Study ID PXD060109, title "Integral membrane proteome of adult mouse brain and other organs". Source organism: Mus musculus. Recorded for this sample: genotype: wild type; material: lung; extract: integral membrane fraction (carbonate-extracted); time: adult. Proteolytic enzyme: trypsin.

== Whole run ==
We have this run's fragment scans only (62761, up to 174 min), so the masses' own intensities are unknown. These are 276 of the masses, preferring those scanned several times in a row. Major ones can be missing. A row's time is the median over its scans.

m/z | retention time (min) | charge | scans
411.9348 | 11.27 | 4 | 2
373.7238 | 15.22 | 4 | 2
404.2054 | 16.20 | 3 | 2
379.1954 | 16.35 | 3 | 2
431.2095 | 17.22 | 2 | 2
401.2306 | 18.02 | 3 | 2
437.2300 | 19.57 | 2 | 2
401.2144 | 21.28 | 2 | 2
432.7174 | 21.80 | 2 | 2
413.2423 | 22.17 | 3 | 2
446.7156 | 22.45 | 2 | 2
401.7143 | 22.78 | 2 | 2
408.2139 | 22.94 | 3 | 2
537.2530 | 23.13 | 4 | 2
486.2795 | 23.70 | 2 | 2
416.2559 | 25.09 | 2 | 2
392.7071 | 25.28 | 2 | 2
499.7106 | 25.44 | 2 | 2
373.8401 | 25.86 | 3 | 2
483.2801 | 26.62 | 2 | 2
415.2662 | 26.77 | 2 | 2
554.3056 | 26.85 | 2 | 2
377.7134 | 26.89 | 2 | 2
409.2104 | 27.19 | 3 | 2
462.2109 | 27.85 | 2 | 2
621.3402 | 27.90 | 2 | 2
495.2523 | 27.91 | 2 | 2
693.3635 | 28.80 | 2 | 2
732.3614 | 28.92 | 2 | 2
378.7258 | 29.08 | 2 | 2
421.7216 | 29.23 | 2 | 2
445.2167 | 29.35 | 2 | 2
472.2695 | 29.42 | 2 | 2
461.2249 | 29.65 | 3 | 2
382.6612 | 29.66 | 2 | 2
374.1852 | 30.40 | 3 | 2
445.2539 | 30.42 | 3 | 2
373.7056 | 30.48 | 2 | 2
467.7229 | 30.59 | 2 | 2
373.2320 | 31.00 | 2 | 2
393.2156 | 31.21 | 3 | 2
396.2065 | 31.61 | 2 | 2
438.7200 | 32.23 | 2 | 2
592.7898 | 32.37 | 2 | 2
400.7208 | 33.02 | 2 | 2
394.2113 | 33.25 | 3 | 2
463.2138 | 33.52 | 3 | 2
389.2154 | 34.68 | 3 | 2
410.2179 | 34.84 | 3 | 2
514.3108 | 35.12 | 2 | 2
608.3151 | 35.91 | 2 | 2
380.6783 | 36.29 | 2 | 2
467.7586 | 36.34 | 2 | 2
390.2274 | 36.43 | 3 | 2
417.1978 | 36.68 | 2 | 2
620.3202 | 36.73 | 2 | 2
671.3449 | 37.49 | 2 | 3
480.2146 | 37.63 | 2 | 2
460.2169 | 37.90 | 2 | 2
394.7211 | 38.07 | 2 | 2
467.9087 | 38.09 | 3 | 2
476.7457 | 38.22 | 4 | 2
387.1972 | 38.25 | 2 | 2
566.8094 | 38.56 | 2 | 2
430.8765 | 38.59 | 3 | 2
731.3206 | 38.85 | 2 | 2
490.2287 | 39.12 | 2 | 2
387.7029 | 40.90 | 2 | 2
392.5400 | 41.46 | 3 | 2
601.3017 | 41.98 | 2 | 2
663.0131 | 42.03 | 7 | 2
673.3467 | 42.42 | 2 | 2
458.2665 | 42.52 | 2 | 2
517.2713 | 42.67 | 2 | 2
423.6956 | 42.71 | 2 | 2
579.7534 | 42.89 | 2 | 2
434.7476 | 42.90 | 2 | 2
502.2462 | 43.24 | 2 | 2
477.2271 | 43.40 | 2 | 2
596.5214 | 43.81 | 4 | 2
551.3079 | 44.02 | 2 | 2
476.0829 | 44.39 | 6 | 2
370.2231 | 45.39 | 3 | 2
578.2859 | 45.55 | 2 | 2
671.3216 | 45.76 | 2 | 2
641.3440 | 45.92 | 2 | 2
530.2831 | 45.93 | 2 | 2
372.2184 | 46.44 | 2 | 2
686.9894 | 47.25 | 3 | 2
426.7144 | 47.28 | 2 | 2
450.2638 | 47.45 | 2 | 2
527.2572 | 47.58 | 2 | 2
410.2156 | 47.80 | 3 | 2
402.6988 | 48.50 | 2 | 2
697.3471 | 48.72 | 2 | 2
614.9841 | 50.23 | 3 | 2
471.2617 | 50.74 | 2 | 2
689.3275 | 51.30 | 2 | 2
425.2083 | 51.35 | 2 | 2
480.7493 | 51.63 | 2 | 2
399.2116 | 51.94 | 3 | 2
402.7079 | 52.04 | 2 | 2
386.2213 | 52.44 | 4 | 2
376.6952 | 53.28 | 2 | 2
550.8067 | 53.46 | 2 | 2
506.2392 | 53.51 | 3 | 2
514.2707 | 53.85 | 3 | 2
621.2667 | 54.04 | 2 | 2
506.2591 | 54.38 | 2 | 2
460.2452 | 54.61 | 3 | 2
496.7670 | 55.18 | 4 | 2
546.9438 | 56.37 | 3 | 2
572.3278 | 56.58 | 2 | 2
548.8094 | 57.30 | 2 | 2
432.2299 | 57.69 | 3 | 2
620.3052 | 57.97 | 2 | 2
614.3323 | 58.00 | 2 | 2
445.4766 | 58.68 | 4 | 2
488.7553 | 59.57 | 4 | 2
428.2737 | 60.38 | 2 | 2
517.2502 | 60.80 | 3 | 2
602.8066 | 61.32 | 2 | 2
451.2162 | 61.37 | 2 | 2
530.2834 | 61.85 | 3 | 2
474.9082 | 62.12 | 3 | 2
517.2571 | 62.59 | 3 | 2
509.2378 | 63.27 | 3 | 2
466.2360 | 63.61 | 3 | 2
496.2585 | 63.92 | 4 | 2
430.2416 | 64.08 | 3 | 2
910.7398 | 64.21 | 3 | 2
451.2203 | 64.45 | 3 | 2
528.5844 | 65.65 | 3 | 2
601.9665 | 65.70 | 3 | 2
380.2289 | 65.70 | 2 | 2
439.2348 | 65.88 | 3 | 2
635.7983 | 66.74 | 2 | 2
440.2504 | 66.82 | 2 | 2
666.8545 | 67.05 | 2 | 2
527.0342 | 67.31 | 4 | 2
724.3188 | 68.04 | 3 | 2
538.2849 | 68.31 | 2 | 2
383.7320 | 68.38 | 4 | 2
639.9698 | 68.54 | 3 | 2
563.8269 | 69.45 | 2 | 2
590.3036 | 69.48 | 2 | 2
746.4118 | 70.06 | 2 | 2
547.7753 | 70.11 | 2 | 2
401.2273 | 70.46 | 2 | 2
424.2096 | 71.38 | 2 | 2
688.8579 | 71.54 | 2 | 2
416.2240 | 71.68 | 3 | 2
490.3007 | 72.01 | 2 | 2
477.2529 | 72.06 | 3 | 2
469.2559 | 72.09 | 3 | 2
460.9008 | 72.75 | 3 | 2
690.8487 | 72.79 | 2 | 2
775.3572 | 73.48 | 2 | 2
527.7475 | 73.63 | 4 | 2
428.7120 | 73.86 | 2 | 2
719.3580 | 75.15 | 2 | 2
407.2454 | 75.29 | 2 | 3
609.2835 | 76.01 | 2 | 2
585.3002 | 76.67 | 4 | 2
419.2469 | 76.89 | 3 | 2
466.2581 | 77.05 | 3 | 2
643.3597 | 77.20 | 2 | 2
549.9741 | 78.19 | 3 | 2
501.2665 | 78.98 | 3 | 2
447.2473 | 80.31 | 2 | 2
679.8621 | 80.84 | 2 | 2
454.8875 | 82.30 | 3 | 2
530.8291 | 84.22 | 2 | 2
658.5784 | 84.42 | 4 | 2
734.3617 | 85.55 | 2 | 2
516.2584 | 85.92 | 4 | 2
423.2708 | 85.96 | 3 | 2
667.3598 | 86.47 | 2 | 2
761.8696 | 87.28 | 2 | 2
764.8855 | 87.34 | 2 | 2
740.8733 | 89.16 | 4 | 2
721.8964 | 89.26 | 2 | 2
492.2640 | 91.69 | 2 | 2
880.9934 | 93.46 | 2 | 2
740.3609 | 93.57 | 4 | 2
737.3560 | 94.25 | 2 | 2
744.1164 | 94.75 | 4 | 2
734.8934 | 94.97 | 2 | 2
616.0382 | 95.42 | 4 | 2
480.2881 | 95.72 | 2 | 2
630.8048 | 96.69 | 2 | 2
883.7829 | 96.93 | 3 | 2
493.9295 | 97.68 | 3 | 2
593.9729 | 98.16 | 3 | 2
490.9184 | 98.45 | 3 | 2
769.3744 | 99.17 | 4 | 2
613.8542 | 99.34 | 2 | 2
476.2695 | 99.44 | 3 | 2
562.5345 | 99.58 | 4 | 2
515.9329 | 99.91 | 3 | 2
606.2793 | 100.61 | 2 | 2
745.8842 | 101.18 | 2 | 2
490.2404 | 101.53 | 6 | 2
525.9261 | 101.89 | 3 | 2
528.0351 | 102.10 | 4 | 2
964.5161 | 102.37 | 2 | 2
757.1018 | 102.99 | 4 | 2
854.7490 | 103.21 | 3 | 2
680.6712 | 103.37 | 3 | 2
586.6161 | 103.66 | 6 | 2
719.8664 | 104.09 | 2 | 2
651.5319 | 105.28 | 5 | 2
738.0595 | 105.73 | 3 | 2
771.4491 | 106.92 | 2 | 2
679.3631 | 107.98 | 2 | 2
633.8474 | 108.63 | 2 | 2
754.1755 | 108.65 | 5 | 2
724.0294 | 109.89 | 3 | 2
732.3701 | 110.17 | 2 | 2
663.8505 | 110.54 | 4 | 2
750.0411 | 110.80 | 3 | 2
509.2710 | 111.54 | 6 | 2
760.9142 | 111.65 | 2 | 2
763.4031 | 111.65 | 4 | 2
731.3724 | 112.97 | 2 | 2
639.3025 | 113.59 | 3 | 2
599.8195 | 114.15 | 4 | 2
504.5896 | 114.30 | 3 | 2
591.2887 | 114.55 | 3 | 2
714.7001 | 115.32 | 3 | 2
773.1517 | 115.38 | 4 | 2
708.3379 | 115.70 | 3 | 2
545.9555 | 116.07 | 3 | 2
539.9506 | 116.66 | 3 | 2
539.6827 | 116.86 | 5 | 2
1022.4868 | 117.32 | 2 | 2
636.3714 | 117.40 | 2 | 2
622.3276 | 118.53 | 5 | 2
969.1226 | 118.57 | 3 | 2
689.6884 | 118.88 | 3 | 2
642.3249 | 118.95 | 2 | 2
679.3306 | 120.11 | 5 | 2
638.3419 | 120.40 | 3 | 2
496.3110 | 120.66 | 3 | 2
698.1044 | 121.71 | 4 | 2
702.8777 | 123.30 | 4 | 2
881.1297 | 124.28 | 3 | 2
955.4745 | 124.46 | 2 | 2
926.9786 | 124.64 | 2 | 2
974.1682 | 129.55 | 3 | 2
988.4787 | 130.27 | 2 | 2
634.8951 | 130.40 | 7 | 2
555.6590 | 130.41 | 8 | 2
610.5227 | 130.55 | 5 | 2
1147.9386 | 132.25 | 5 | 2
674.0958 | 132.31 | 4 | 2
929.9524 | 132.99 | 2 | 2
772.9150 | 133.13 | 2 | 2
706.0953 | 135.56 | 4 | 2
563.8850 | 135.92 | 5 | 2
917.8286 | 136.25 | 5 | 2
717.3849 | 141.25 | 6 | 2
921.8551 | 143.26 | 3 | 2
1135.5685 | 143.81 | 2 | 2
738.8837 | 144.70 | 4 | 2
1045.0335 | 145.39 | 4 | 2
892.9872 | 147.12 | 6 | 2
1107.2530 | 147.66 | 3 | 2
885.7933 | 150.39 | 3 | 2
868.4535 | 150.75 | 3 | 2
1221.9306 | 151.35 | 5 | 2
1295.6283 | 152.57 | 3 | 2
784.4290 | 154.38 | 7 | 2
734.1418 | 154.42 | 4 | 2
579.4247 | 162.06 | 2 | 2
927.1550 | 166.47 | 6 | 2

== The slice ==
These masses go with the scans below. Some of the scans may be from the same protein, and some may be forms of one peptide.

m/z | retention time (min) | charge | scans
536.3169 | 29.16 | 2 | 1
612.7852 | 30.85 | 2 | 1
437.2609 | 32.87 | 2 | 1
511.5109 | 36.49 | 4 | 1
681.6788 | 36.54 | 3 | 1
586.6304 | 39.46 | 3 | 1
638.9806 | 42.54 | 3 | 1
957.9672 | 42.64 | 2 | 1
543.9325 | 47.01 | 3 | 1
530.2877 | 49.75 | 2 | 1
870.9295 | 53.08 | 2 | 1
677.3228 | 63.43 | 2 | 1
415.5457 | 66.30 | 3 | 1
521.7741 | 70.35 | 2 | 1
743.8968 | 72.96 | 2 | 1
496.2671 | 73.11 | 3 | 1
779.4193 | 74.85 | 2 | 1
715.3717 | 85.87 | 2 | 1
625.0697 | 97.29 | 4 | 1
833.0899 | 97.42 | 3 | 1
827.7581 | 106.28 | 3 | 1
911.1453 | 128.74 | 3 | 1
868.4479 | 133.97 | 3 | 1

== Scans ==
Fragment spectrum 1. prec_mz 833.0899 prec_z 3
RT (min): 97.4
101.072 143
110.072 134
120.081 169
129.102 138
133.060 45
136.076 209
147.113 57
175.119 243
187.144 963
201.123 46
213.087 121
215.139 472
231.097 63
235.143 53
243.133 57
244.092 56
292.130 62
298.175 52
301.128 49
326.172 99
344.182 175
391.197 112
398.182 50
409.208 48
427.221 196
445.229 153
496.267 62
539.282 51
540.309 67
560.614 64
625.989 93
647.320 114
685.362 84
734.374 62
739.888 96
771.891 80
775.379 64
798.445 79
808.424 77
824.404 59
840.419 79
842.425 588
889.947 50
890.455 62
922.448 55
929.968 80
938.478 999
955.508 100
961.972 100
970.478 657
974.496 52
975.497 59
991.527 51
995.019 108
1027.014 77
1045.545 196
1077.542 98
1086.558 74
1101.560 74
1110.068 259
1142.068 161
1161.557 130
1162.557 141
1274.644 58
Peak labels:
* 175.119 = y1
* 991.527 = y8
* 496.267 = y8^2
* 771.891 = y12^2
* 840.419 = y13^2
* 970.478 = y15^2
* 1027.014 = y16^2
* 1077.542 = y17^2
* 1142.068 = y18^2
* 215.139 = b2
* 344.182 = b3
* 445.229 = b4
* 974.496 = y8-NH3
* 739.888 = y12-CH4SO^2
* 808.424 = y13-CH4SO^2
* 938.478 = y15-CH4SO^2
* 961.972 = y15-NH3^2
* 995.019 = y16-CH4SO^2
* 1045.545 = y17-CH4SO^2
* 1110.068 = y18-CH4SO^2
* 326.172 = b3-H2O
* 427.221 = b4-H2O
* 187.144 = a2
* 201.123 = internal SL
* 213.087 = internal ET-H2O
* 231.097 = internal ET
* 243.133 = internal LE
* 292.130 = internal YQ
* 301.128 = internal YH
* 398.182 = internal PYH
* 101.072 = Q immonium
* 110.072 = H immonium
* 136.076 = Y immonium
* 975.497 = y8-NH3+i
Shortlist:
1) TLETLPYHYQLM(+15.99)PEYASLRR, fairly confident, 90%
Source protein: Plasmalemma vesicle-associated protein (Plvap, Q91VC4)

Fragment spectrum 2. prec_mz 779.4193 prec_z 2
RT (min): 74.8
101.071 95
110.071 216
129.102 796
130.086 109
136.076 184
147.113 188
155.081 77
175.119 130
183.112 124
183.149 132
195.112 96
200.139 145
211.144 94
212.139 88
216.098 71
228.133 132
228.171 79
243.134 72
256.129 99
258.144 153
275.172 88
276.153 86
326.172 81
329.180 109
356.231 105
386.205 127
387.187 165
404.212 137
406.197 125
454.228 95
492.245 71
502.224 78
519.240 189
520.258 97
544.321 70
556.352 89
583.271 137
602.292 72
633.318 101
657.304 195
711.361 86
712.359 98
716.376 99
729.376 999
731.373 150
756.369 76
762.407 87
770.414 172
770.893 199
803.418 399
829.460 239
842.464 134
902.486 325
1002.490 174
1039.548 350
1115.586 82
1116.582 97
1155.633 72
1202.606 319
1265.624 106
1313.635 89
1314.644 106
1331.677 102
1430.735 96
Peak labels:
* 147.113 = y1
* 276.153 = y2
* 404.212 = y3
* 519.240 = y4
* 729.376 = y6
* 842.464 = y7
* 1002.490 = y8
* 1115.586 = y9
* 1202.606 = y10
* 228.171 = b2
* 356.231 = b3
* 556.352 = b5
* 716.376 = b6
* 829.460 = b7
* 129.102 = y1-H2O
* 130.086 = y1-NH3
* 258.144 = y2-H2O
* 386.205 = y3-H2O
* 387.187 = y3-NH3
* 711.361 = y6-H2O
* 712.359 = y6-NH3
* 1313.635 = y11-NH3
* 211.144 = b2-NH3
* 770.414 = parent-H2O^2
* 200.139 = internal VQ-CO
* 216.098 = internal QS
* 228.133 = internal VQ
* 326.172 = internal PLD
* 329.180 = internal QSL
* 454.228 = internal PLDQ
* 583.271 = internal PLDQE
* 101.071 = Q immonium
* 1116.582 = y9+i
* 1314.644 = y11-NH3+i
Shortlist:
1) KVQSLC(+57.02)IPLDQEK, confident, 99%
Source protein: Plasmalemma vesicle-associated protein (Plvap, Q91VC4)

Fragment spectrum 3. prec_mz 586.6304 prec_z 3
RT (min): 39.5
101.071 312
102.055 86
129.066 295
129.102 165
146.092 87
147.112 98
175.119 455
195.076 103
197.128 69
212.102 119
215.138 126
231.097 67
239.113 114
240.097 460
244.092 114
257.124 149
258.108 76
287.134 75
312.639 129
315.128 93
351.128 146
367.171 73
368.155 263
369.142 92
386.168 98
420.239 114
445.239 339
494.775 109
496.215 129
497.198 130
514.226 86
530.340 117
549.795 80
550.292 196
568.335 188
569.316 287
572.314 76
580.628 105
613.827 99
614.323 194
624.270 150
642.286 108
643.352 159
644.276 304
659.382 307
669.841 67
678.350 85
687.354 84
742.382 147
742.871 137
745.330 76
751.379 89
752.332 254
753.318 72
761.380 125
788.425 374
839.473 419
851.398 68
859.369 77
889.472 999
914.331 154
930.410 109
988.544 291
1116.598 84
Peak labels:
* 147.112 = y1
* 530.340 = y4
* 659.382 = y5
* 788.425 = y6
* 889.472 = y7
* 445.239 = y7^2
* 988.544 = y8
* 494.775 = y8^2
* 1116.598 = y9
* 687.354 = y11^2
* 751.379 = y12^2
* 257.124 = b2
* 514.226 = b4
* 642.286 = b5
* 129.102 = y1-H2O
* 549.795 = y9-H2O^2
* 550.292 = y9-NH3^2
* 613.827 = y10-H2O^2
* 614.323 = y10-NH3^2
* 678.350 = y11-H2O^2
* 742.382 = y12-H2O^2
* 742.871 = y12-NH3^2
* 239.113 = b2-H2O
* 240.097 = b2-NH3
* 367.171 = b3-H2O
* 368.155 = b3-NH3
* 496.215 = b4-H2O
* 497.198 = b4-NH3
* 624.270 = b5-H2O
* 752.332 = b6-H2O
* 753.318 = b6-NH3
* 851.398 = b7-H2O
* 101.071 = a1
* 580.628 = parent-H2O^3
* 231.097 = internal TE
* 244.092 = internal EN
* 258.108 = internal QE
* 386.168 = internal QQE
* 102.055 = E immonium
Shortlist:
1) QQQEQQVTEENLRK, confident, 99%
Source protein: Plasmalemma vesicle-associated protein (Plvap, Q91VC4)

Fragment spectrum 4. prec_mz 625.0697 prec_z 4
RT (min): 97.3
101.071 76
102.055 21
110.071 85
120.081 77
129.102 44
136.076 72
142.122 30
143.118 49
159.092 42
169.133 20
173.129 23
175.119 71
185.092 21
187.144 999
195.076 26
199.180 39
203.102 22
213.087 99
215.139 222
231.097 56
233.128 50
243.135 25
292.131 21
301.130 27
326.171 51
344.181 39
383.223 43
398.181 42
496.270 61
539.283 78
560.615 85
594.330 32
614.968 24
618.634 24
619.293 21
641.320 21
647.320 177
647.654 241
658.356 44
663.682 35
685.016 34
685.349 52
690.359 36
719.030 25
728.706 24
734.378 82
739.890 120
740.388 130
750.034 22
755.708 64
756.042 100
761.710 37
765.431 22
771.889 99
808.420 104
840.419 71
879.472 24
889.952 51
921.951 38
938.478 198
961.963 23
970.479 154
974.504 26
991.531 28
The same neutral mass as scan 1, at another charge and at about the same time. The peaks in common include scan 1's b2, b3, y1, y8, y8^2, y12^2, y13^2 and y15^2.
Peak labels:
* 175.119 = y1
* 765.431 = y6
* 383.223 = y6^2
* 991.531 = y8
* 496.270 = y8^2
* 690.359 = y11^2
* 771.889 = y12^2
* 840.419 = y13^2
* 560.615 = y13^3
* 921.951 = y14^2
* 614.968 = y14^3
* 970.479 = y15^2
* 647.320 = y15^3
* 685.016 = y16^3
* 761.710 = y18^3
* 215.139 = b2
* 344.181 = b3
* 974.504 = y8-NH3
* 658.356 = y11-CH4SO^2
* 739.890 = y12-CH4SO^2
* 808.420 = y13-CH4SO^2
* 889.952 = y14-CH4SO^2
* 938.478 = y15-CH4SO^2
* 961.963 = y15-NH3^2
* 326.171 = b3-H2O
* 187.144 = a2
* 203.102 = internal ET-CO
* 213.087 = internal ET-H2O
* 231.097 = internal ET
* 243.135 = internal LE
* 292.131 = internal YQ
* 301.130 = internal YH
* 398.181 = internal PYH
* 101.071 = Q immonium
* 102.055 = E immonium
* 110.071 = H immonium
* 136.076 = Y immonium
* 647.654 = y15^3+i
* 685.349 = y16^3+i
* 740.388 = y12-CH4SO^2+i
Shortlist:
1) TLETLPYHYQLM(+15.99)PEYASLRR, confident, 99%
Source protein: Plasmalemma vesicle-associated protein (Plvap, Q91VC4)

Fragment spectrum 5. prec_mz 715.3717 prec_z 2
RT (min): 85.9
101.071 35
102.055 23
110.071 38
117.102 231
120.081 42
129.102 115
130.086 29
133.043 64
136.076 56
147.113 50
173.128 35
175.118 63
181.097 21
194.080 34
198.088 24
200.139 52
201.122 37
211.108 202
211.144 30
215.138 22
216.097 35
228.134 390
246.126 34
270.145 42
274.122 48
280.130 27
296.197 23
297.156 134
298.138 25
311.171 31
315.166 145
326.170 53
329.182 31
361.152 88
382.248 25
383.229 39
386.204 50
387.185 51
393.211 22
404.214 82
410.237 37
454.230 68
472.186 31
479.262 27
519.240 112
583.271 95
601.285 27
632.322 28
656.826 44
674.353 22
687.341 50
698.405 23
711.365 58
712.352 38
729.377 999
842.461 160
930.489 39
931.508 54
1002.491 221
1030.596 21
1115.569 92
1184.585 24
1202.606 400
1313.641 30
Compared with scan 2, the neutral mass is about 128.10 Da lighter. The peaks in common include that scan's y1, y3, y4, y6, y7, y8, y9 and y10. Shifted by that mass: scan 2's b3 to 228.134 (b2 here).
Peak labels:
* 147.113 = y1
* 404.214 = y3
* 519.240 = y4
* 632.322 = y5
* 729.377 = y6
* 842.461 = y7
* 1002.491 = y8
* 1115.569 = y9
* 1202.606 = y10
* 228.134 = b2
* 315.166 = b3
* 129.102 = y1-H2O
* 130.086 = y1-NH3
* 386.204 = y3-H2O
* 387.185 = y3-NH3
* 711.365 = y6-H2O
* 712.352 = y6-NH3
* 1313.641 = y11-NH3
* 656.826 = y11-H2O^2
* 211.108 = b2-NH3
* 297.156 = b3-H2O
* 298.138 = b3-NH3
* 410.237 = b4-H2O
* 200.139 = a2
* 173.128 = internal SL-CO
* 198.088 = internal QS-H2O
* 201.122 = internal SL
* 211.144 = internal IP
* 216.097 = internal QS
* 246.126 = internal LC(+57.02)-CO
* 274.122 = internal LC(+57.02)
* 311.171 = internal QSL-H2O
* 326.170 = internal PLD
* 329.182 = internal QSL
* 361.152 = internal SLC(+57.02)
* 454.230 = internal PLDQ
* 583.271 = internal PLDQE
* 101.071 = Q immonium
* 102.055 = E immonium
* 133.043 = C(cam) immonium
Shortlist:
1) VQSLC(+57.02)IPLDQEK, confident, 99%
Source protein: Plasmalemma vesicle-associated protein (Plvap, Q91VC4)

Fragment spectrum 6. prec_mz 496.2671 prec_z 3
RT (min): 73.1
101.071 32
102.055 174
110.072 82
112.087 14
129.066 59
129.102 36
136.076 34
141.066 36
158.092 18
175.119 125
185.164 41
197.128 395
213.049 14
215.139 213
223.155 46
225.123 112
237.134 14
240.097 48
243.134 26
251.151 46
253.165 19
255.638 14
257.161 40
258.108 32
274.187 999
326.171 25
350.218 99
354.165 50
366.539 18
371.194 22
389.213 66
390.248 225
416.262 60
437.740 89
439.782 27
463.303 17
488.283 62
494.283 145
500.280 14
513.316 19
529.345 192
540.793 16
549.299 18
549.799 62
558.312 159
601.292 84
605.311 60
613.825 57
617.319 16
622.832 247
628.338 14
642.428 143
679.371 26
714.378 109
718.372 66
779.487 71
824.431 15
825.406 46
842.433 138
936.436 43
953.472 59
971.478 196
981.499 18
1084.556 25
Peak labels:
* 175.119 = y1
* 274.187 = y2
* 389.213 = y3
* 488.283 = y4
* 617.319 = y5
* 718.372 = y6
* 437.740 = y7^2
* 494.283 = y8^2
* 558.312 = y9^2
* 622.832 = y10^2
* 679.371 = y11^2
* 243.134 = b2
* 549.799 = b9^2
* 158.092 = y1-NH3
* 257.161 = y2-NH3
* 613.825 = y10-H2O^2
* 225.123 = b2-H2O
* 354.165 = b3-H2O
* 981.499 = b8-H2O
* 540.793 = b9-H2O^2
* 102.055 = a1
* 215.139 = a2
* 240.097 = internal EQ-H2O
* 258.108 = internal EQ
* 371.194 = internal LEQ
* 500.280 = internal LRTE
* 101.071 = Q immonium
* 112.087 = R-NH3 immonium
Shortlist:
1) ELEQLRTEVDVR, confident, 99%
Source protein: Plasmalemma vesicle-associated protein (Plvap, Q91VC4)

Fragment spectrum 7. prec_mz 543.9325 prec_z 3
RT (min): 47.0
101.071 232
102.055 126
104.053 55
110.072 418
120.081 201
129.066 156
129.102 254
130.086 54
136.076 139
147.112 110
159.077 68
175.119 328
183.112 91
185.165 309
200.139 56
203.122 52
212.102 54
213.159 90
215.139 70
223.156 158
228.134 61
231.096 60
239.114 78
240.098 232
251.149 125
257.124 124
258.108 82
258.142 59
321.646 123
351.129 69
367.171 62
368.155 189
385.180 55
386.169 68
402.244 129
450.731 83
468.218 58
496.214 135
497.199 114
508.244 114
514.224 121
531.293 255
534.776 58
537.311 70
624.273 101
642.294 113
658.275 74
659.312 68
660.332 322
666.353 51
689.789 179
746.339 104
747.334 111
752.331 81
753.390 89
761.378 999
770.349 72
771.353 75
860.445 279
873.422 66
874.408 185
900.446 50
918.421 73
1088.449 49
Compared with scan 3, the neutral mass is about 128.09 Da lighter. Shared peaks include that scan's b2 and b4. Moved by the same mass: scan 3's y4 to 402.244 (y3 here), y5 to 531.293 (y4 here), y6 to 660.332 (y5 here), y7 to 761.378 (y6 here), y8 to 860.445 (y7 here).
Peak labels:
* 175.119 = y1
* 402.244 = y3
* 531.293 = y4
* 660.332 = y5
* 761.378 = y6
* 860.445 = y7
* 257.124 = b2
* 385.180 = b3
* 514.224 = b4
* 770.349 = b6
* 239.114 = b2-H2O
* 240.098 = b2-NH3
* 367.171 = b3-H2O
* 368.155 = b3-NH3
* 496.214 = b4-H2O
* 497.199 = b4-NH3
* 624.273 = b5-H2O
* 752.331 = b6-H2O
* 101.071 = a1
* 200.139 = internal QV-CO
* 228.134 = internal QV
* 231.096 = internal TE
* 258.108 = internal QE
* 386.169 = internal QQE
* 102.055 = E immonium
Shortlist:
1) QQQEQQVTEENLR, confident, 99%
Source protein: Plasmalemma vesicle-associated protein (Plvap, Q91VC4)

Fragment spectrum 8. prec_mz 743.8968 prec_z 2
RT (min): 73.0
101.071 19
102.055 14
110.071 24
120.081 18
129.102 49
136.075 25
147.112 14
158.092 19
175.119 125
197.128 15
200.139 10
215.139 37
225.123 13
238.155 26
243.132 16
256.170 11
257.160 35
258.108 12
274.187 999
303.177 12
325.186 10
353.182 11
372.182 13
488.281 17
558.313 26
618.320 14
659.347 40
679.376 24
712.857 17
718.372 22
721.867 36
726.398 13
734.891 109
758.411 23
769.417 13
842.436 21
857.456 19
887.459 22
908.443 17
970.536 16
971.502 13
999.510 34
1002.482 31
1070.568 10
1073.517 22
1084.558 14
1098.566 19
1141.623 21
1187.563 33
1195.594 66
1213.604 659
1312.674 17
The same neutral mass as scan 6, in a different charge state and at about the same time. The peaks in common include scan 6's b2, y1, y2, y4, y6, y9^2 and y11^2.
Peak labels:
* 175.119 = y1
* 274.187 = y2
* 488.281 = y4
* 718.372 = y6
* 558.313 = y9^2
* 679.376 = y11^2
* 243.132 = b2
* 769.417 = b6
* 999.510 = b8
* 1213.604 = b10
* 1312.674 = b11
* 158.092 = y1-NH3
* 257.160 = y2-NH3
* 970.536 = y8-NH3
* 225.123 = b2-H2O
* 1195.594 = b10-H2O
* 102.055 = a1
* 215.139 = a2
* 734.891 = parent-H2O^2
* 258.108 = internal EQ
* 101.071 = Q immonium
Shortlist:
1) ELEQLRTEVDVR, confident, 99%
Source protein: Plasmalemma vesicle-associated protein (Plvap, Q91VC4)

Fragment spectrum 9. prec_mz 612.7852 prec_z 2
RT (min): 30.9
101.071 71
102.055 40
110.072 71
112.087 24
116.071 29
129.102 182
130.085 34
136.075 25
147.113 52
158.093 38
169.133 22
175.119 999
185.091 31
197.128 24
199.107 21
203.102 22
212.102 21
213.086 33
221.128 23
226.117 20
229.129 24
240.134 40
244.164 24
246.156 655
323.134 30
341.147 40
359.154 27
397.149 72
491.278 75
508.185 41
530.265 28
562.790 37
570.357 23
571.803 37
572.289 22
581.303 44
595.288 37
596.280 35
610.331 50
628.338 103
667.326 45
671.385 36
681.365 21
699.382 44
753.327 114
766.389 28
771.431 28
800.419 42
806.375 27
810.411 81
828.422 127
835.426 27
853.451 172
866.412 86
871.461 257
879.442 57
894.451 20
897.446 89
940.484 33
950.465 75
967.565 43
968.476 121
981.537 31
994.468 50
Peak labels:
* 175.119 = y1
* 246.156 = y2
* 397.149 = y3
* 753.327 = y6
* 866.412 = y7
* 994.468 = y8
* 359.154 = b3
* 628.338 = b5
* 699.382 = b6
* 828.422 = b7
* 158.093 = y1-NH3
* 229.129 = y2-NH3
* 508.185 = y4-H2O
* 213.086 = b2-H2O
* 341.147 = b3-H2O
* 610.331 = b5-H2O
* 681.365 = b6-H2O
* 810.411 = b7-H2O
* 102.055 = a1
* 203.102 = a2
* 671.385 = a6
* 800.419 = a7
* 101.071 = Q immonium
* 112.087 = R-NH3 immonium
Shortlist:
1) ETQLRAEC(+47.98)AR, fairly confident, 90%
Source protein: Plasmalemma vesicle-associated protein (Plvap, Q91VC4)

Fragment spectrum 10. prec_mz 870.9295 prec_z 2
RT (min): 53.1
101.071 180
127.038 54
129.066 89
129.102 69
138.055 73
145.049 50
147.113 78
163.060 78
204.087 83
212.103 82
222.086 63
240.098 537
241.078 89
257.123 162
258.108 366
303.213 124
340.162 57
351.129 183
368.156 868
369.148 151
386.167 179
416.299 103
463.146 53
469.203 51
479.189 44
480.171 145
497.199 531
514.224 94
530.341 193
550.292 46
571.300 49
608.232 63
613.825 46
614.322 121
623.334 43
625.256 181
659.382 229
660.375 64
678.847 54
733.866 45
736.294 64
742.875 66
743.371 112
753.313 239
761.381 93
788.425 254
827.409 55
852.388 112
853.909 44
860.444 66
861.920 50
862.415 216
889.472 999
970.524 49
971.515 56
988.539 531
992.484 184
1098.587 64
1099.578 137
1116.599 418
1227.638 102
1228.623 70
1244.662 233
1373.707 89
Relative to scan 3, the neutral mass is about 17.02 Da lighter. Shared peaks include that scan's y1, y4, y5, y6, y7, y8 and y9. Moved by the same mass: that scan's b2 to 240.098, b4 to 497.199, b5 to 625.256.
Peak labels:
* 147.113 = y1
* 303.213 = y2
* 416.299 = y3
* 530.341 = y4
* 659.382 = y5
* 788.425 = y6
* 889.472 = y7
* 988.539 = y8
* 1116.599 = y9
* 1244.662 = y10
* 1373.707 = y11
* 240.098 = b2
* 368.156 = b3
* 497.199 = b4
* 625.256 = b5
* 753.313 = b6
* 852.388 = b7
* 129.102 = y1-H2O
* 970.524 = y8-H2O
* 971.515 = y8-NH3
* 1098.587 = y9-H2O
* 1099.578 = y9-NH3
* 550.292 = y9-NH3^2
* 1227.638 = y10-NH3
* 613.825 = y10-H2O^2
* 614.322 = y10-NH3^2
* 678.847 = y11-NH3^2
* 742.875 = y12-NH3^2
* 222.086 = b2-H2O
* 351.129 = b3-NH3
* 479.189 = b4-H2O
* 480.171 = b4-NH3
* 608.232 = b5-NH3
* 736.294 = b6-NH3
* 212.103 = a2
* 340.162 = a3
* 469.203 = a4
* 861.920 = parent-H2O^2
* 862.415 = parent-NH3^2
* 257.123 = internal QQ
* 258.108 = internal QE
* 386.167 = internal QQE
* 514.224 = internal QQEQ
* 101.071 = Q immonium
* 743.371 = y12-NH3^2+i
Shortlist:
1) (-17.03)-QQQEQQVTEENLRK, confident, 99%
Source protein: Plasmalemma vesicle-associated protein (Plvap, Q91VC4)

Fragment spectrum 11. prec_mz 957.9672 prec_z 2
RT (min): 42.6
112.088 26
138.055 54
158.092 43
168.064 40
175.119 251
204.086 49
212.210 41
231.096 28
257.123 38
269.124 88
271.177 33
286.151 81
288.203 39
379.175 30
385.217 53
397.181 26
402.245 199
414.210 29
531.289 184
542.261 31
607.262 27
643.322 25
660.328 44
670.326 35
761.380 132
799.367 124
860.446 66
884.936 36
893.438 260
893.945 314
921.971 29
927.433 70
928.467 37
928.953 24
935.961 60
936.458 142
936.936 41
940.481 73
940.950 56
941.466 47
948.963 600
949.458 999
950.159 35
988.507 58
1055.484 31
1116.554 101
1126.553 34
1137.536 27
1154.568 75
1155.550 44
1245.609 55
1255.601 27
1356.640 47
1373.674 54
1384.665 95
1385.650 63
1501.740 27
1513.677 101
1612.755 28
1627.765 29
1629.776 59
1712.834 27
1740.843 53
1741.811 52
Relative to scan 7, this peptide measures about 285.14 Da heavier. Recurring here: that scan's y1, y3, y4, y5, y6 and y7. Shifted by that mass: scan 7's b2 to 542.261 (b4 here), b3 to 670.326 (b5 here), b4 to 799.367 (b6 here), b6 to 1055.484 (b8 here).
Peak labels:
* 175.119 = y1
* 288.203 = y2
* 402.245 = y3
* 531.289 = y4
* 660.328 = y5
* 761.380 = y6
* 860.446 = y7
* 988.507 = y8
* 1116.554 = y9
* 1245.609 = y10
* 1373.674 = y11
* 1501.740 = y12
* 1629.776 = y13
* 893.438 = y14^2
* 286.151 = b2
* 414.210 = b3
* 542.261 = b4
* 670.326 = b5
* 799.367 = b6
* 927.433 = b7
* 1055.484 = b8
* 1154.568 = b9
* 1255.601 = b10
* 1384.665 = b11
* 1513.677 = b12
* 158.092 = y1-NH3
* 271.177 = y2-NH3
* 385.217 = y3-NH3
* 1356.640 = y11-NH3
* 1612.755 = y13-NH3
* 884.936 = y14-NH3^2
* 269.124 = b2-NH3
* 397.181 = b3-NH3
* 1137.536 = b9-NH3
* 1126.553 = a9
* 948.963 = parent-H2O^2
* 949.458 = parent-NH3^2
* 231.096 = internal TE
* 257.123 = internal QQ
* 112.088 = R-NH3 immonium
* 893.945 = y14^2+i
Shortlist:
1) ERQQQEQQVTEENLR, confident, 99%
Source protein: Plasmalemma vesicle-associated protein (Plvap, Q91VC4)

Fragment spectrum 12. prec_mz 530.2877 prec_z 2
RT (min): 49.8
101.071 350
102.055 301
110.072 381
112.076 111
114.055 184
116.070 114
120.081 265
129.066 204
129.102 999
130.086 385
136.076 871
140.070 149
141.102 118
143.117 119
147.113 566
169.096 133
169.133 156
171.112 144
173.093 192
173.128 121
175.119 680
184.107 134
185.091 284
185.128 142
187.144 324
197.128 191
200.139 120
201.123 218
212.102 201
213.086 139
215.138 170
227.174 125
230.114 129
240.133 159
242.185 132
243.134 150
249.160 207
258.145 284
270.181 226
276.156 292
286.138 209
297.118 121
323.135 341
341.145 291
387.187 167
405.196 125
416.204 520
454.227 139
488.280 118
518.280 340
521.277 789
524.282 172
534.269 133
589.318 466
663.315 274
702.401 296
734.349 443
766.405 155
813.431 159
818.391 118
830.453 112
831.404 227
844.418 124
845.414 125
Peak labels:
* 147.113 = y1
* 276.156 = y2
* 405.196 = y3
* 518.280 = y4
* 589.318 = y5
* 702.401 = y6
* 830.453 = y7
* 230.114 = b2
* 129.102 = y1-H2O
* 130.086 = y1-NH3
* 258.145 = y2-H2O
* 387.187 = y3-H2O
* 813.431 = y7-NH3
* 212.102 = b2-H2O
* 213.086 = b2-NH3
* 341.145 = b3-NH3
* 454.227 = b4-NH3
* 524.282 = b5-H2O
* 766.405 = b7-H2O
* 101.071 = a1
* 521.277 = parent-H2O^2
* 102.055 = E immonium
Shortlist:
1) QTQLALEEK, confident, 99%
Source protein: Plasmalemma vesicle-associated protein (Plvap, Q91VC4)

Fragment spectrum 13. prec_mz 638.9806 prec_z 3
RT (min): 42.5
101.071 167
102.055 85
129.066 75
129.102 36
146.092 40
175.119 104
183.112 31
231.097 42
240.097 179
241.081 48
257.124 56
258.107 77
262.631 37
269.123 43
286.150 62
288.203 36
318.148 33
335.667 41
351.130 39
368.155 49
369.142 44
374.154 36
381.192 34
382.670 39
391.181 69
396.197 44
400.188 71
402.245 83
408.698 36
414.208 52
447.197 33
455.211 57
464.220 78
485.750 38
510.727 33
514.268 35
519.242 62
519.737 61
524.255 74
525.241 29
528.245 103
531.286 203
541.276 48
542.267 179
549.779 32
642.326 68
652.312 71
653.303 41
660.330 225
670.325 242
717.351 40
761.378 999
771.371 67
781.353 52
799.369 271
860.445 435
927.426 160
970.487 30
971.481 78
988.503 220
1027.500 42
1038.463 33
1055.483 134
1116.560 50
Same neutral mass as scan 11, at another charge and at about the same time. The peaks in common include scan 11's y2, y3, y4, y5, y6, y7, y8 and y9.
Peak labels:
* 175.119 = y1
* 288.203 = y2
* 402.245 = y3
* 531.286 = y4
* 660.330 = y5
* 761.378 = y6
* 381.192 = y6^2
* 860.445 = y7
* 988.503 = y8
* 1116.560 = y9
* 286.150 = b2
* 414.208 = b3
* 542.267 = b4
* 670.325 = b5
* 335.667 = b5^2
* 799.369 = b6
* 400.188 = b6^2
* 927.426 = b7
* 464.220 = b7^2
* 1055.483 = b8
* 528.245 = b8^2
* 970.487 = y8-H2O
* 971.481 = y8-NH3
* 485.750 = y8-H2O^2
* 549.779 = y9-H2O^2
* 269.123 = b2-NH3
* 396.197 = b3-H2O
* 524.255 = b4-H2O
* 525.241 = b4-NH3
* 262.631 = b4-H2O^2
* 652.312 = b5-H2O
* 653.303 = b5-NH3
* 781.353 = b6-H2O
* 391.181 = b6-H2O^2
* 455.211 = b7-H2O^2
* 1038.463 = b8-NH3
* 519.242 = b8-H2O^2
* 519.737 = b8-NH3^2
* 102.055 = a1
* 514.268 = a4
* 642.326 = a5
* 771.371 = a6
* 231.097 = internal TE
* 240.097 = internal QE-H2O
* 257.124 = internal QQ
* 258.107 = internal QE
* 101.071 = Q immonium
Shortlist:
1) ERQQQEQQVTEENLR, confident, 99%
Source protein: Plasmalemma vesicle-associated protein (Plvap, Q91VC4)

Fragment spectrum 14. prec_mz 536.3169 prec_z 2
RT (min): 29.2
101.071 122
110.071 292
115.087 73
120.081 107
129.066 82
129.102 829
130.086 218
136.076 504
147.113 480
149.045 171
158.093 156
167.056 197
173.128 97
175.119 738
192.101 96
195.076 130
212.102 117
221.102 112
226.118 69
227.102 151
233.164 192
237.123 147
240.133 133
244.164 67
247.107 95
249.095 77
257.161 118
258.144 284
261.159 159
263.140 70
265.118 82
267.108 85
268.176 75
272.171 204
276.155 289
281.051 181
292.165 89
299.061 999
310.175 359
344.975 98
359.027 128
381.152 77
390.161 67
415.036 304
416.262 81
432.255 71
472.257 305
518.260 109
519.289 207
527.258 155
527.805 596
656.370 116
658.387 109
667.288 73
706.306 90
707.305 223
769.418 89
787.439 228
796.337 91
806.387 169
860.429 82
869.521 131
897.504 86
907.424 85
Peak labels:
* 175.119 = y1
* 416.262 = y3
* 658.387 = y5
* 787.439 = y6
* 656.370 = b5
* 897.504 = b7
* 158.093 = y1-NH3
* 769.418 = y6-H2O
* 268.176 = b2-NH3
* 869.521 = a7
* 527.805 = parent-NH3^2
* 101.071 = Q immonium
Shortlist:
1) KRELEQLR, fairly confident, 95%
Source protein: Plasmalemma vesicle-associated protein (Plvap, Q91VC4)

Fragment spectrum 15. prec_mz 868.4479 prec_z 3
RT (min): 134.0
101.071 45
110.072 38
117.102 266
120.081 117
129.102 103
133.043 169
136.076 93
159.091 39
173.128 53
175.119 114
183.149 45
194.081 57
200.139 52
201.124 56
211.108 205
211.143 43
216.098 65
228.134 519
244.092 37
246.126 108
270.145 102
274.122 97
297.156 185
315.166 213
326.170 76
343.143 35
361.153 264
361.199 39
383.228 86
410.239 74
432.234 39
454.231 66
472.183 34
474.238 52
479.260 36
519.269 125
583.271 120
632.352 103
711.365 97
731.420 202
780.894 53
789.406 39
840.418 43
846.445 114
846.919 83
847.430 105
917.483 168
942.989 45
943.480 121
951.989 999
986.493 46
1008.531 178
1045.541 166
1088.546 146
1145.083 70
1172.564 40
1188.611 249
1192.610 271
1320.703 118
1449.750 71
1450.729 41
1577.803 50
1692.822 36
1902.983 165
Compared with scan 5, this peptide measures about 1173.59 Da heavier. The peaks in common include scan 5's b2 and b3. Moved by the same mass: scan 5's y1 to 1320.703 (y11 here), y3 to 1577.803 (y13 here), y4 to 1692.822 (y14 here), y6 to 1902.983 (y16 here).
Peak labels:
* 175.119 = y1
* 361.199 = y2
* 432.234 = y3
* 519.269 = y4
* 632.352 = y5
* 731.420 = y6
* 846.445 = y7
* 917.483 = y8
* 1045.541 = y9
* 1192.610 = y10
* 1320.703 = y11
* 1449.750 = y12
* 1577.803 = y13
* 789.406 = y13^2
* 1692.822 = y14
* 846.919 = y14^2
* 1902.983 = y16
* 951.989 = y16^2
* 1008.531 = y17^2
* 1088.546 = y18^2
* 1145.083 = y19^2
* 1188.611 = y20^2
* 228.134 = b2
* 315.166 = b3
* 986.493 = b17^2
* 780.894 = y13-NH3^2
* 942.989 = y16-H2O^2
* 943.480 = y16-NH3^2
* 211.108 = b2-NH3
* 297.156 = b3-H2O
* 410.239 = b4-H2O
* 200.139 = a2
* 173.128 = internal SL-CO
* 183.149 = internal IP-CO
* 201.124 = internal SL
* 211.143 = internal IP
* 216.098 = internal QS
* 244.092 = internal DQ
* 246.126 = internal LC(+57.02)-CO
* 274.122 = internal LC(+57.02)
* 326.170 = internal PLD
* 343.143 = internal SLC(+57.02)-H2O
* 361.153 = internal SLC(+57.02)
* 454.231 = internal PLDQ
* 474.238 = internal SLC(+57.02)I
* 583.271 = internal PLDQE
* 711.365 = internal PLDQEK
* 101.071 = Q immonium
* 120.081 = F immonium
* 133.043 = C(cam) immonium
* 159.091 = W immonium
Shortlist:
1) VQSLC(+57.02)IPLDQEKFQADVLSAWR, confident, 99%
Source protein: Plasmalemma vesicle-associated protein (Plvap, Q91VC4)

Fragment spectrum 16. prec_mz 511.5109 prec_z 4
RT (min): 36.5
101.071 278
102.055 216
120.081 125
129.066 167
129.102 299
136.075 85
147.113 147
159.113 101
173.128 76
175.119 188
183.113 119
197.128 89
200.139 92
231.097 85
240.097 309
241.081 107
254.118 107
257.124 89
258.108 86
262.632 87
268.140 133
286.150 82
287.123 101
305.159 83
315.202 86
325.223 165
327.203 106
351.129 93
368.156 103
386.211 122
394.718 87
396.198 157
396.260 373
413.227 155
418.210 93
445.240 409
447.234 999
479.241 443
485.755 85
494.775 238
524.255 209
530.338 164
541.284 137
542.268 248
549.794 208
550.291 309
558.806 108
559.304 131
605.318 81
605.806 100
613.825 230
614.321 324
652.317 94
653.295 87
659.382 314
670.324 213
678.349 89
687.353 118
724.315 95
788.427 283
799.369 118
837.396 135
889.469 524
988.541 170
Compared with scan 13, this peptide measures about 128.09 Da heavier. The peaks in common include scan 13's b2, b4, b5 and b6. Moved by the same mass, divided by the ion's charge: that scan's y3 to 530.338 (y4 here), y4 to 659.382 (y5 here), y5 to 788.427 (y6 here), y6 to 889.469 (y7 here), y6^2 to 445.240 (y7^2 here).
Peak labels:
* 147.113 = y1
* 530.338 = y4
* 659.382 = y5
* 788.427 = y6
* 394.718 = y6^2
* 889.469 = y7
* 445.240 = y7^2
* 988.541 = y8
* 494.775 = y8^2
* 558.806 = y9^2
* 687.353 = y11^2
* 286.150 = b2
* 542.268 = b4
* 670.324 = b5
* 799.369 = b6
* 129.102 = y1-H2O
* 200.139 = y3-NH3^2
* 549.794 = y9-H2O^2
* 550.291 = y9-NH3^2
* 613.825 = y10-H2O^2
* 614.321 = y10-NH3^2
* 678.349 = y11-H2O^2
* 268.140 = b2-H2O
* 396.198 = b3-H2O
* 524.255 = b4-H2O
* 262.632 = b4-H2O^2
* 652.317 = b5-H2O
* 653.295 = b5-NH3
* 102.055 = a1
* 386.211 = a3
* 231.097 = internal TE
* 240.097 = internal QE-H2O
* 257.124 = internal QQ
* 258.108 = internal QE
* 413.227 = internal RQQ
* 541.284 = internal RQQQ
* 101.071 = Q immonium
* 559.304 = y9^2+i
Shortlist:
1) ERQQQEQQVTEENLRK, confident, 99%
Source protein: Plasmalemma vesicle-associated protein (Plvap, Q91VC4)

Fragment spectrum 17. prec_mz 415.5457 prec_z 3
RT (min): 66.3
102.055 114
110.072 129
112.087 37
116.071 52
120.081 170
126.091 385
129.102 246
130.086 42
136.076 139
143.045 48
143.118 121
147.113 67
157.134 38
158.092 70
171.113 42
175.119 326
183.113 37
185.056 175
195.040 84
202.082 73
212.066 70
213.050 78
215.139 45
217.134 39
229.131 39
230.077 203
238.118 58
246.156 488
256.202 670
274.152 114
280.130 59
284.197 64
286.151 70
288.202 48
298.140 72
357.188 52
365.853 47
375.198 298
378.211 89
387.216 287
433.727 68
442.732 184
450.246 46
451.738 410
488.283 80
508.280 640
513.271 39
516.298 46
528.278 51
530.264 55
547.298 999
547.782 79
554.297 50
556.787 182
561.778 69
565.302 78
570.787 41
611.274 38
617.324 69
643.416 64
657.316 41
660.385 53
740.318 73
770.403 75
Peak labels:
* 175.119 = y1
* 246.156 = y2
* 375.198 = y3
* 488.283 = y4
* 617.324 = y5
* 387.216 = y6^2
* 451.738 = y7^2
* 508.280 = y8^2
* 565.302 = y9^2
* 230.077 = b2
* 158.092 = y1-NH3
* 229.131 = y2-NH3
* 357.188 = y3-H2O
* 378.211 = y6-H2O^2
* 442.732 = y7-H2O^2
* 556.787 = y9-NH3^2
* 212.066 = b2-H2O
* 213.050 = b2-NH3
* 611.274 = b5-NH3
* 740.318 = b6-NH3
* 202.082 = a2
* 286.151 = internal ER
* 528.278 = internal LERE
* 102.055 = E immonium
* 112.087 = R-NH3 immonium
Shortlist:
1) DNLERELEAR, confident, 99%
Source protein: Plasmalemma vesicle-associated protein (Plvap, Q91VC4)

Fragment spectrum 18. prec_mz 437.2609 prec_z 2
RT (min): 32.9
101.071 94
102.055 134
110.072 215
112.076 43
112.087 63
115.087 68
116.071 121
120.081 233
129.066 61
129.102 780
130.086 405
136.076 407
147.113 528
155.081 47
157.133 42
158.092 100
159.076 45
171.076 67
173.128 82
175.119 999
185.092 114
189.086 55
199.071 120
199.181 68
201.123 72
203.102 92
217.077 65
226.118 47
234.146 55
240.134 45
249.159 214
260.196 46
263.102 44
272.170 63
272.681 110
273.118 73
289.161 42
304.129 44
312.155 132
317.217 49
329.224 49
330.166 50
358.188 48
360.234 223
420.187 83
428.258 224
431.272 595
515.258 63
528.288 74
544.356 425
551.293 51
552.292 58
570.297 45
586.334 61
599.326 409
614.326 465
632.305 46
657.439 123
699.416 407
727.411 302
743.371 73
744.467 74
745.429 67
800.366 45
Peak labels:
* 175.119 = y1
* 360.234 = y3
* 431.272 = y4
* 544.356 = y5
* 272.681 = y5^2
* 657.439 = y6
* 329.224 = y6^2
* 744.467 = y7
* 330.166 = b3
* 158.092 = y1-NH3
* 199.071 = b2-H2O
* 312.155 = b3-H2O
* 102.055 = a1
* 189.086 = a2
* 428.258 = parent-H2O^2
* 112.087 = R-NH3 immonium
Shortlist:
1) ESLLAGKR, confident, 99%
Source protein: Plasmalemma vesicle-associated protein (Plvap, Q91VC4)

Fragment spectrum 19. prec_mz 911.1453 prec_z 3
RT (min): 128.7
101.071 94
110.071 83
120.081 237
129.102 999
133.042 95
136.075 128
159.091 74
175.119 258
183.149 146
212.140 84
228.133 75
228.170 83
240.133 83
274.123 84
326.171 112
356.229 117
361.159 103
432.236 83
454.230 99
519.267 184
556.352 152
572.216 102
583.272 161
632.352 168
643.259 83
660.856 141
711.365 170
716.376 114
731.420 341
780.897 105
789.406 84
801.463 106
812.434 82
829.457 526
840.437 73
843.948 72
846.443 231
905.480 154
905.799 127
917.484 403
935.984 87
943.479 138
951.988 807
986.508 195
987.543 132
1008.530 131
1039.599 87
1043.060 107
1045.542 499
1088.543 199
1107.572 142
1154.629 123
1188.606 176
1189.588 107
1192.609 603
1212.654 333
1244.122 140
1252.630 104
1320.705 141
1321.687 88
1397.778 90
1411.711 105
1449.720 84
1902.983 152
Compared with scan 15, this peptide measures about 128.09 Da heavier. The peaks in common include that scan's y10, y11, y13^2, y16, y16^2, y17^2, y18^2 and y20^2. Shifted by that mass: that scan's b2 to 356.229 (b3 here).
Peak labels:
* 175.119 = y1
* 432.236 = y3
* 519.267 = y4
* 632.352 = y5
* 731.420 = y6
* 846.443 = y7
* 917.484 = y8
* 1045.542 = y9
* 1192.609 = y10
* 1320.705 = y11
* 660.856 = y11^2
* 789.406 = y13^2
* 1902.983 = y16
* 951.988 = y16^2
* 1008.530 = y17^2
* 1088.543 = y18^2
* 1188.606 = y20^2
* 1252.630 = y21^2
* 228.170 = b2
* 356.229 = b3
* 716.376 = b6
* 829.457 = b7
* 1039.599 = b9
* 1154.629 = b10
* 843.948 = b14^2
* 780.897 = y13-NH3^2
* 1244.122 = y21-NH3^2
* 812.434 = b7-NH3
* 801.463 = a7
* 228.133 = internal VQ
* 274.123 = internal LC(+57.02)
* 326.171 = internal PLD
* 454.230 = internal PLDQ
* 583.272 = internal PLDQE
* 711.365 = internal PLDQEK
* 101.071 = Q immonium
* 120.081 = F immonium
* 133.042 = C(cam) immonium
* 159.091 = W immonium
Shortlist:
1) KVQSLC(+57.02)IPLDQEKFQADVLSAWR, confident, 99%
Source protein: Plasmalemma vesicle-associated protein (Plvap, Q91VC4)

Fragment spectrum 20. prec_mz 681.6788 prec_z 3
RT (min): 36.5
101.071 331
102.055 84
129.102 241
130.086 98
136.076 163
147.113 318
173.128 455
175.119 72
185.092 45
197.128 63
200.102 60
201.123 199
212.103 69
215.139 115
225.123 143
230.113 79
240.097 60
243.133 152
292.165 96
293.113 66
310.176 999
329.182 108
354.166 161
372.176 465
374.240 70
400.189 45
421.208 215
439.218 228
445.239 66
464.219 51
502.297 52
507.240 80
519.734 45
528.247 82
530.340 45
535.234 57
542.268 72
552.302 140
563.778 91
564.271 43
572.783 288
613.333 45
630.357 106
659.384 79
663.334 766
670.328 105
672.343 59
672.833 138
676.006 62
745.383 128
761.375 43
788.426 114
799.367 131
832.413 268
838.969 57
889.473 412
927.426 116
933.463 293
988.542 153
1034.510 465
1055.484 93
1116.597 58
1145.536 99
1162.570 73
The same neutral mass as scan 16, in a different charge state and at about the same time. The peaks in common include that scan's b6, y1, y4, y5, y6, y7, y7^2 and y8.
Peak labels:
* 147.113 = y1
* 530.340 = y4
* 659.384 = y5
* 788.426 = y6
* 889.473 = y7
* 445.239 = y7^2
* 988.542 = y8
* 1116.597 = y9
* 542.268 = b4
* 670.328 = b5
* 799.367 = b6
* 400.189 = b6^2
* 927.426 = b7
* 464.219 = b7^2
* 1055.484 = b8
* 528.247 = b8^2
* 129.102 = y1-H2O
* 130.086 = y1-NH3
* 519.734 = b8-NH3^2
* 102.055 = a1
* 676.006 = parent-NH3^3
* 101.071 = Q immonium
Shortlist:
1) ERQQQEQQVTEENLRK, confident, 99%
Source protein: Plasmalemma vesicle-associated protein (Plvap, Q91VC4)
Further peaks fit a co-eluting peptide: SLQTTSDQQNIK/2 at m/z 681.85, with b2 201.123, b3 329.182, y3 374.240, y4 502.297, y5 630.357, y6 745.383, y7 832.413, y8 933.463, y9 1034.510, y10 1162.570

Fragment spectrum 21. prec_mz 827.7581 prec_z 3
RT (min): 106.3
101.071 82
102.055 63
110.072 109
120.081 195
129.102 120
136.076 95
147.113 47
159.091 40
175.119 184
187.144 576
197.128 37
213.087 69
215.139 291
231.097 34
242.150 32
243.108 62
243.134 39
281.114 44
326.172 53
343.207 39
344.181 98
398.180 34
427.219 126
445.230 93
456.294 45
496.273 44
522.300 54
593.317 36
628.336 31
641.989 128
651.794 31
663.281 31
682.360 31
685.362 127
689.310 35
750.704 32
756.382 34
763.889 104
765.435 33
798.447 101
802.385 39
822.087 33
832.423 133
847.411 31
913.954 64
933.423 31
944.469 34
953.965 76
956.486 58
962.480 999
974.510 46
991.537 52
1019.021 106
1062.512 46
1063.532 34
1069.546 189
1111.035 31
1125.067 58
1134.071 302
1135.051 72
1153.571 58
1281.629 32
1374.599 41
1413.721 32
Relative to scan 1, the neutral mass is about 16.00 Da lighter. Shared peaks include scan 1's b2, b3, b4, y1, y8 and y8^2. Shifted by that mass, divided by the ion's charge: that scan's y12^2 to 763.889, y13^2 to 832.423, y15^2 to 962.480, y16^2 to 1019.021, y17^2 to 1069.546.
Peak labels:
* 175.119 = y1
* 765.435 = y6
* 991.537 = y8
* 496.273 = y8^2
* 682.360 = y11^2
* 763.889 = y12^2
* 832.423 = y13^2
* 913.954 = y14^2
* 962.480 = y15^2
* 1019.021 = y16^2
* 1069.546 = y17^2
* 1134.071 = y18^2
* 756.382 = y18^3
* 215.139 = b2
* 344.181 = b3
* 445.230 = b4
* 974.510 = y8-NH3
* 953.965 = y15-NH3^2
* 1125.067 = y18-H2O^2
* 197.128 = b2-H2O
* 326.172 = b3-H2O
* 427.219 = b4-H2O
* 187.144 = a2
* 822.087 = parent-NH3^3
* 213.087 = internal ET-H2O
* 231.097 = internal ET
* 242.150 = internal QL
* 243.134 = internal LE
* 398.180 = internal PYH
* 802.385 = internal PYHYQL
* 101.071 = Q immonium
* 102.055 = E immonium
* 110.072 = H immonium
* 136.076 = Y immonium
Shortlist:
1) TLETLPYHYQLMPEYASLRR, confident, 99%
Source protein: Plasmalemma vesicle-associated protein (Plvap, Q91VC4)

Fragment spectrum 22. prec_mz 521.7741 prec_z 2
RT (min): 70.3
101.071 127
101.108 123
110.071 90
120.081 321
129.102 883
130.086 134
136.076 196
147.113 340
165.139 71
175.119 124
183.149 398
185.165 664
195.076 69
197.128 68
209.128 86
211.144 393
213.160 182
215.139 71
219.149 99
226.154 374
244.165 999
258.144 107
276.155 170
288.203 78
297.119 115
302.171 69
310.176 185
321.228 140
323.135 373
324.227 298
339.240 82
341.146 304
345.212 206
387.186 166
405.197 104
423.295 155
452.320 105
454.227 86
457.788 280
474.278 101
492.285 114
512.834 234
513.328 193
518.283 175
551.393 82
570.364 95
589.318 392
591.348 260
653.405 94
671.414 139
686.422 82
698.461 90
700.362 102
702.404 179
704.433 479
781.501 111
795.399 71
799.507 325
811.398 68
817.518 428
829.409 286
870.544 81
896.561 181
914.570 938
Against scan 12, the neutral mass is about 17.03 Da lighter. Recurring here: scan 12's y1, y2, y3, y4, y5 and y6.
Peak labels:
* 147.113 = y1
* 276.155 = y2
* 405.197 = y3
* 518.283 = y4
* 589.318 = y5
* 702.404 = y6
* 341.146 = b3
* 454.227 = b4
* 129.102 = y1-H2O
* 130.086 = y1-NH3
* 258.144 = y2-H2O
* 387.186 = y3-H2O
* 195.076 = b2-H2O
* 323.135 = b3-H2O
* 101.071 = Q immonium
* 101.108 = K immonium
Shortlist:
1) (-17.03)-QTQLALEEK, confident, 99%
Source protein: Plasmalemma vesicle-associated protein (Plvap, Q91VC4)
Further peaks fit a co-eluting peptide: KPLIVFTPK/2 at m/z 521.84, with b2 226.154, y2 244.165, b3 339.240, y3 345.212, b4 452.320, y4 492.285, b5 551.393, y5 591.348, b6 698.461, y6 704.433, b7 799.507, y7 817.518, b8 896.561, y8 914.570

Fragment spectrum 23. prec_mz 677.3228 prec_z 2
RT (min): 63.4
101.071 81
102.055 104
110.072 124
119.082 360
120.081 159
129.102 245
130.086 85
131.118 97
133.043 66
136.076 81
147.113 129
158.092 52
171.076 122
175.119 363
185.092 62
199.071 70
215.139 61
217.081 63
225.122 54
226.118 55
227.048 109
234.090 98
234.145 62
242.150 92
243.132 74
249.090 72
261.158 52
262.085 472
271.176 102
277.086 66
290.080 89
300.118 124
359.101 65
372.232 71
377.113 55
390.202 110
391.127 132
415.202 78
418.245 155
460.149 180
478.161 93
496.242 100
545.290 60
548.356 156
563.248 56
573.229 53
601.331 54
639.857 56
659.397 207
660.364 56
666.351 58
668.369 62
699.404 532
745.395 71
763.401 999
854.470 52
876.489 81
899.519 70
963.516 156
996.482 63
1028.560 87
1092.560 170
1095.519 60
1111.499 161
Peak labels:
* 147.113 = y1
* 496.242 = y4
* 666.351 = y6
* 763.401 = y7
* 876.489 = y8
* 963.516 = y9
* 1092.560 = y10
* 262.085 = b2
* 391.127 = b3
* 478.161 = b4
* 129.102 = y1-H2O
* 130.086 = y1-NH3
* 699.404 = y7-CH4SO
* 745.395 = y7-H2O
* 899.519 = y9-CH4SO
* 1028.560 = y10-CH4SO
* 460.149 = b4-H2O
* 573.229 = b5-H2O
* 234.090 = a2
* 359.101 = internal C(+57.02)ES-H2O
* 377.113 = internal C(+57.02)ES
* 415.202 = internal PGIM(+15.99)
* 102.055 = E immonium
* 133.043 = C(cam) immonium
Shortlist:
1) TC(+57.02)ESLPGIM(+15.99)TTK, confident, 99%
Source protein: Plasmalemma vesicle-associated protein (Plvap, Q91VC4)

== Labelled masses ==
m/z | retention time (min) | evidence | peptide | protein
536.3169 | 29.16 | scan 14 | KRELEQLR | Plvap
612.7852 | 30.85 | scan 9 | ETQLRAEC(+47.98)AR | Plvap
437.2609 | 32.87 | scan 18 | ESLLAGKR | Plvap
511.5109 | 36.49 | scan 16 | ERQQQEQQVTEENLRK | Plvap
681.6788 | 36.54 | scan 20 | ERQQQEQQVTEENLRK | Plvap
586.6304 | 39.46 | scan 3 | QQQEQQVTEENLRK | Plvap
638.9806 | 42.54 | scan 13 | ERQQQEQQVTEENLR | Plvap
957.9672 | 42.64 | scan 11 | ERQQQEQQVTEENLR | Plvap
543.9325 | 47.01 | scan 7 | QQQEQQVTEENLR | Plvap
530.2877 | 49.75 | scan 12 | QTQLALEEK | Plvap
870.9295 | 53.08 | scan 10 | (-17.03)-QQQEQQVTEENLRK | Plvap
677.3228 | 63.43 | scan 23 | TC(+57.02)ESLPGIM(+15.99)TTK | Plvap
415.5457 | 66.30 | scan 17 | DNLERELEAR | Plvap
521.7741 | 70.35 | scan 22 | (-17.03)-QTQLALEEK | Plvap
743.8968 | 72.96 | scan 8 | ELEQLRTEVDVR | Plvap
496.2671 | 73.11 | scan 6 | ELEQLRTEVDVR | Plvap
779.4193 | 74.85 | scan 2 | KVQSLC(+57.02)IPLDQEK | Plvap
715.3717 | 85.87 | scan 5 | VQSLC(+57.02)IPLDQEK | Plvap
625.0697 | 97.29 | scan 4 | TLETLPYHYQLM(+15.99)PEYASLRR | Plvap
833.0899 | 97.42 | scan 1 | TLETLPYHYQLM(+15.99)PEYASLRR | Plvap
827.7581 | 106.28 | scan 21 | TLETLPYHYQLMPEYASLRR | Plvap
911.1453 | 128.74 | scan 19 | KVQSLC(+57.02)IPLDQEKFQADVLSAWR | Plvap
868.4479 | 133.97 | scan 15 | VQSLC(+57.02)IPLDQEKFQADVLSAWR | Plvap

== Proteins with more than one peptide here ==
- Scans 1, 2, 3, 4, 5, 6, 7, 8, 9, 10, 11, 12, 13, 14, 15, 16, 17, 18, 19, 20, 21, 22 and 23: 16 peptides of Plasmalemma vesicle-associated protein (Plvap, Q91VC4). These scans cover residues 183-190, 204-241, 248-279, 330-348 and 356-379 of its 438 residues.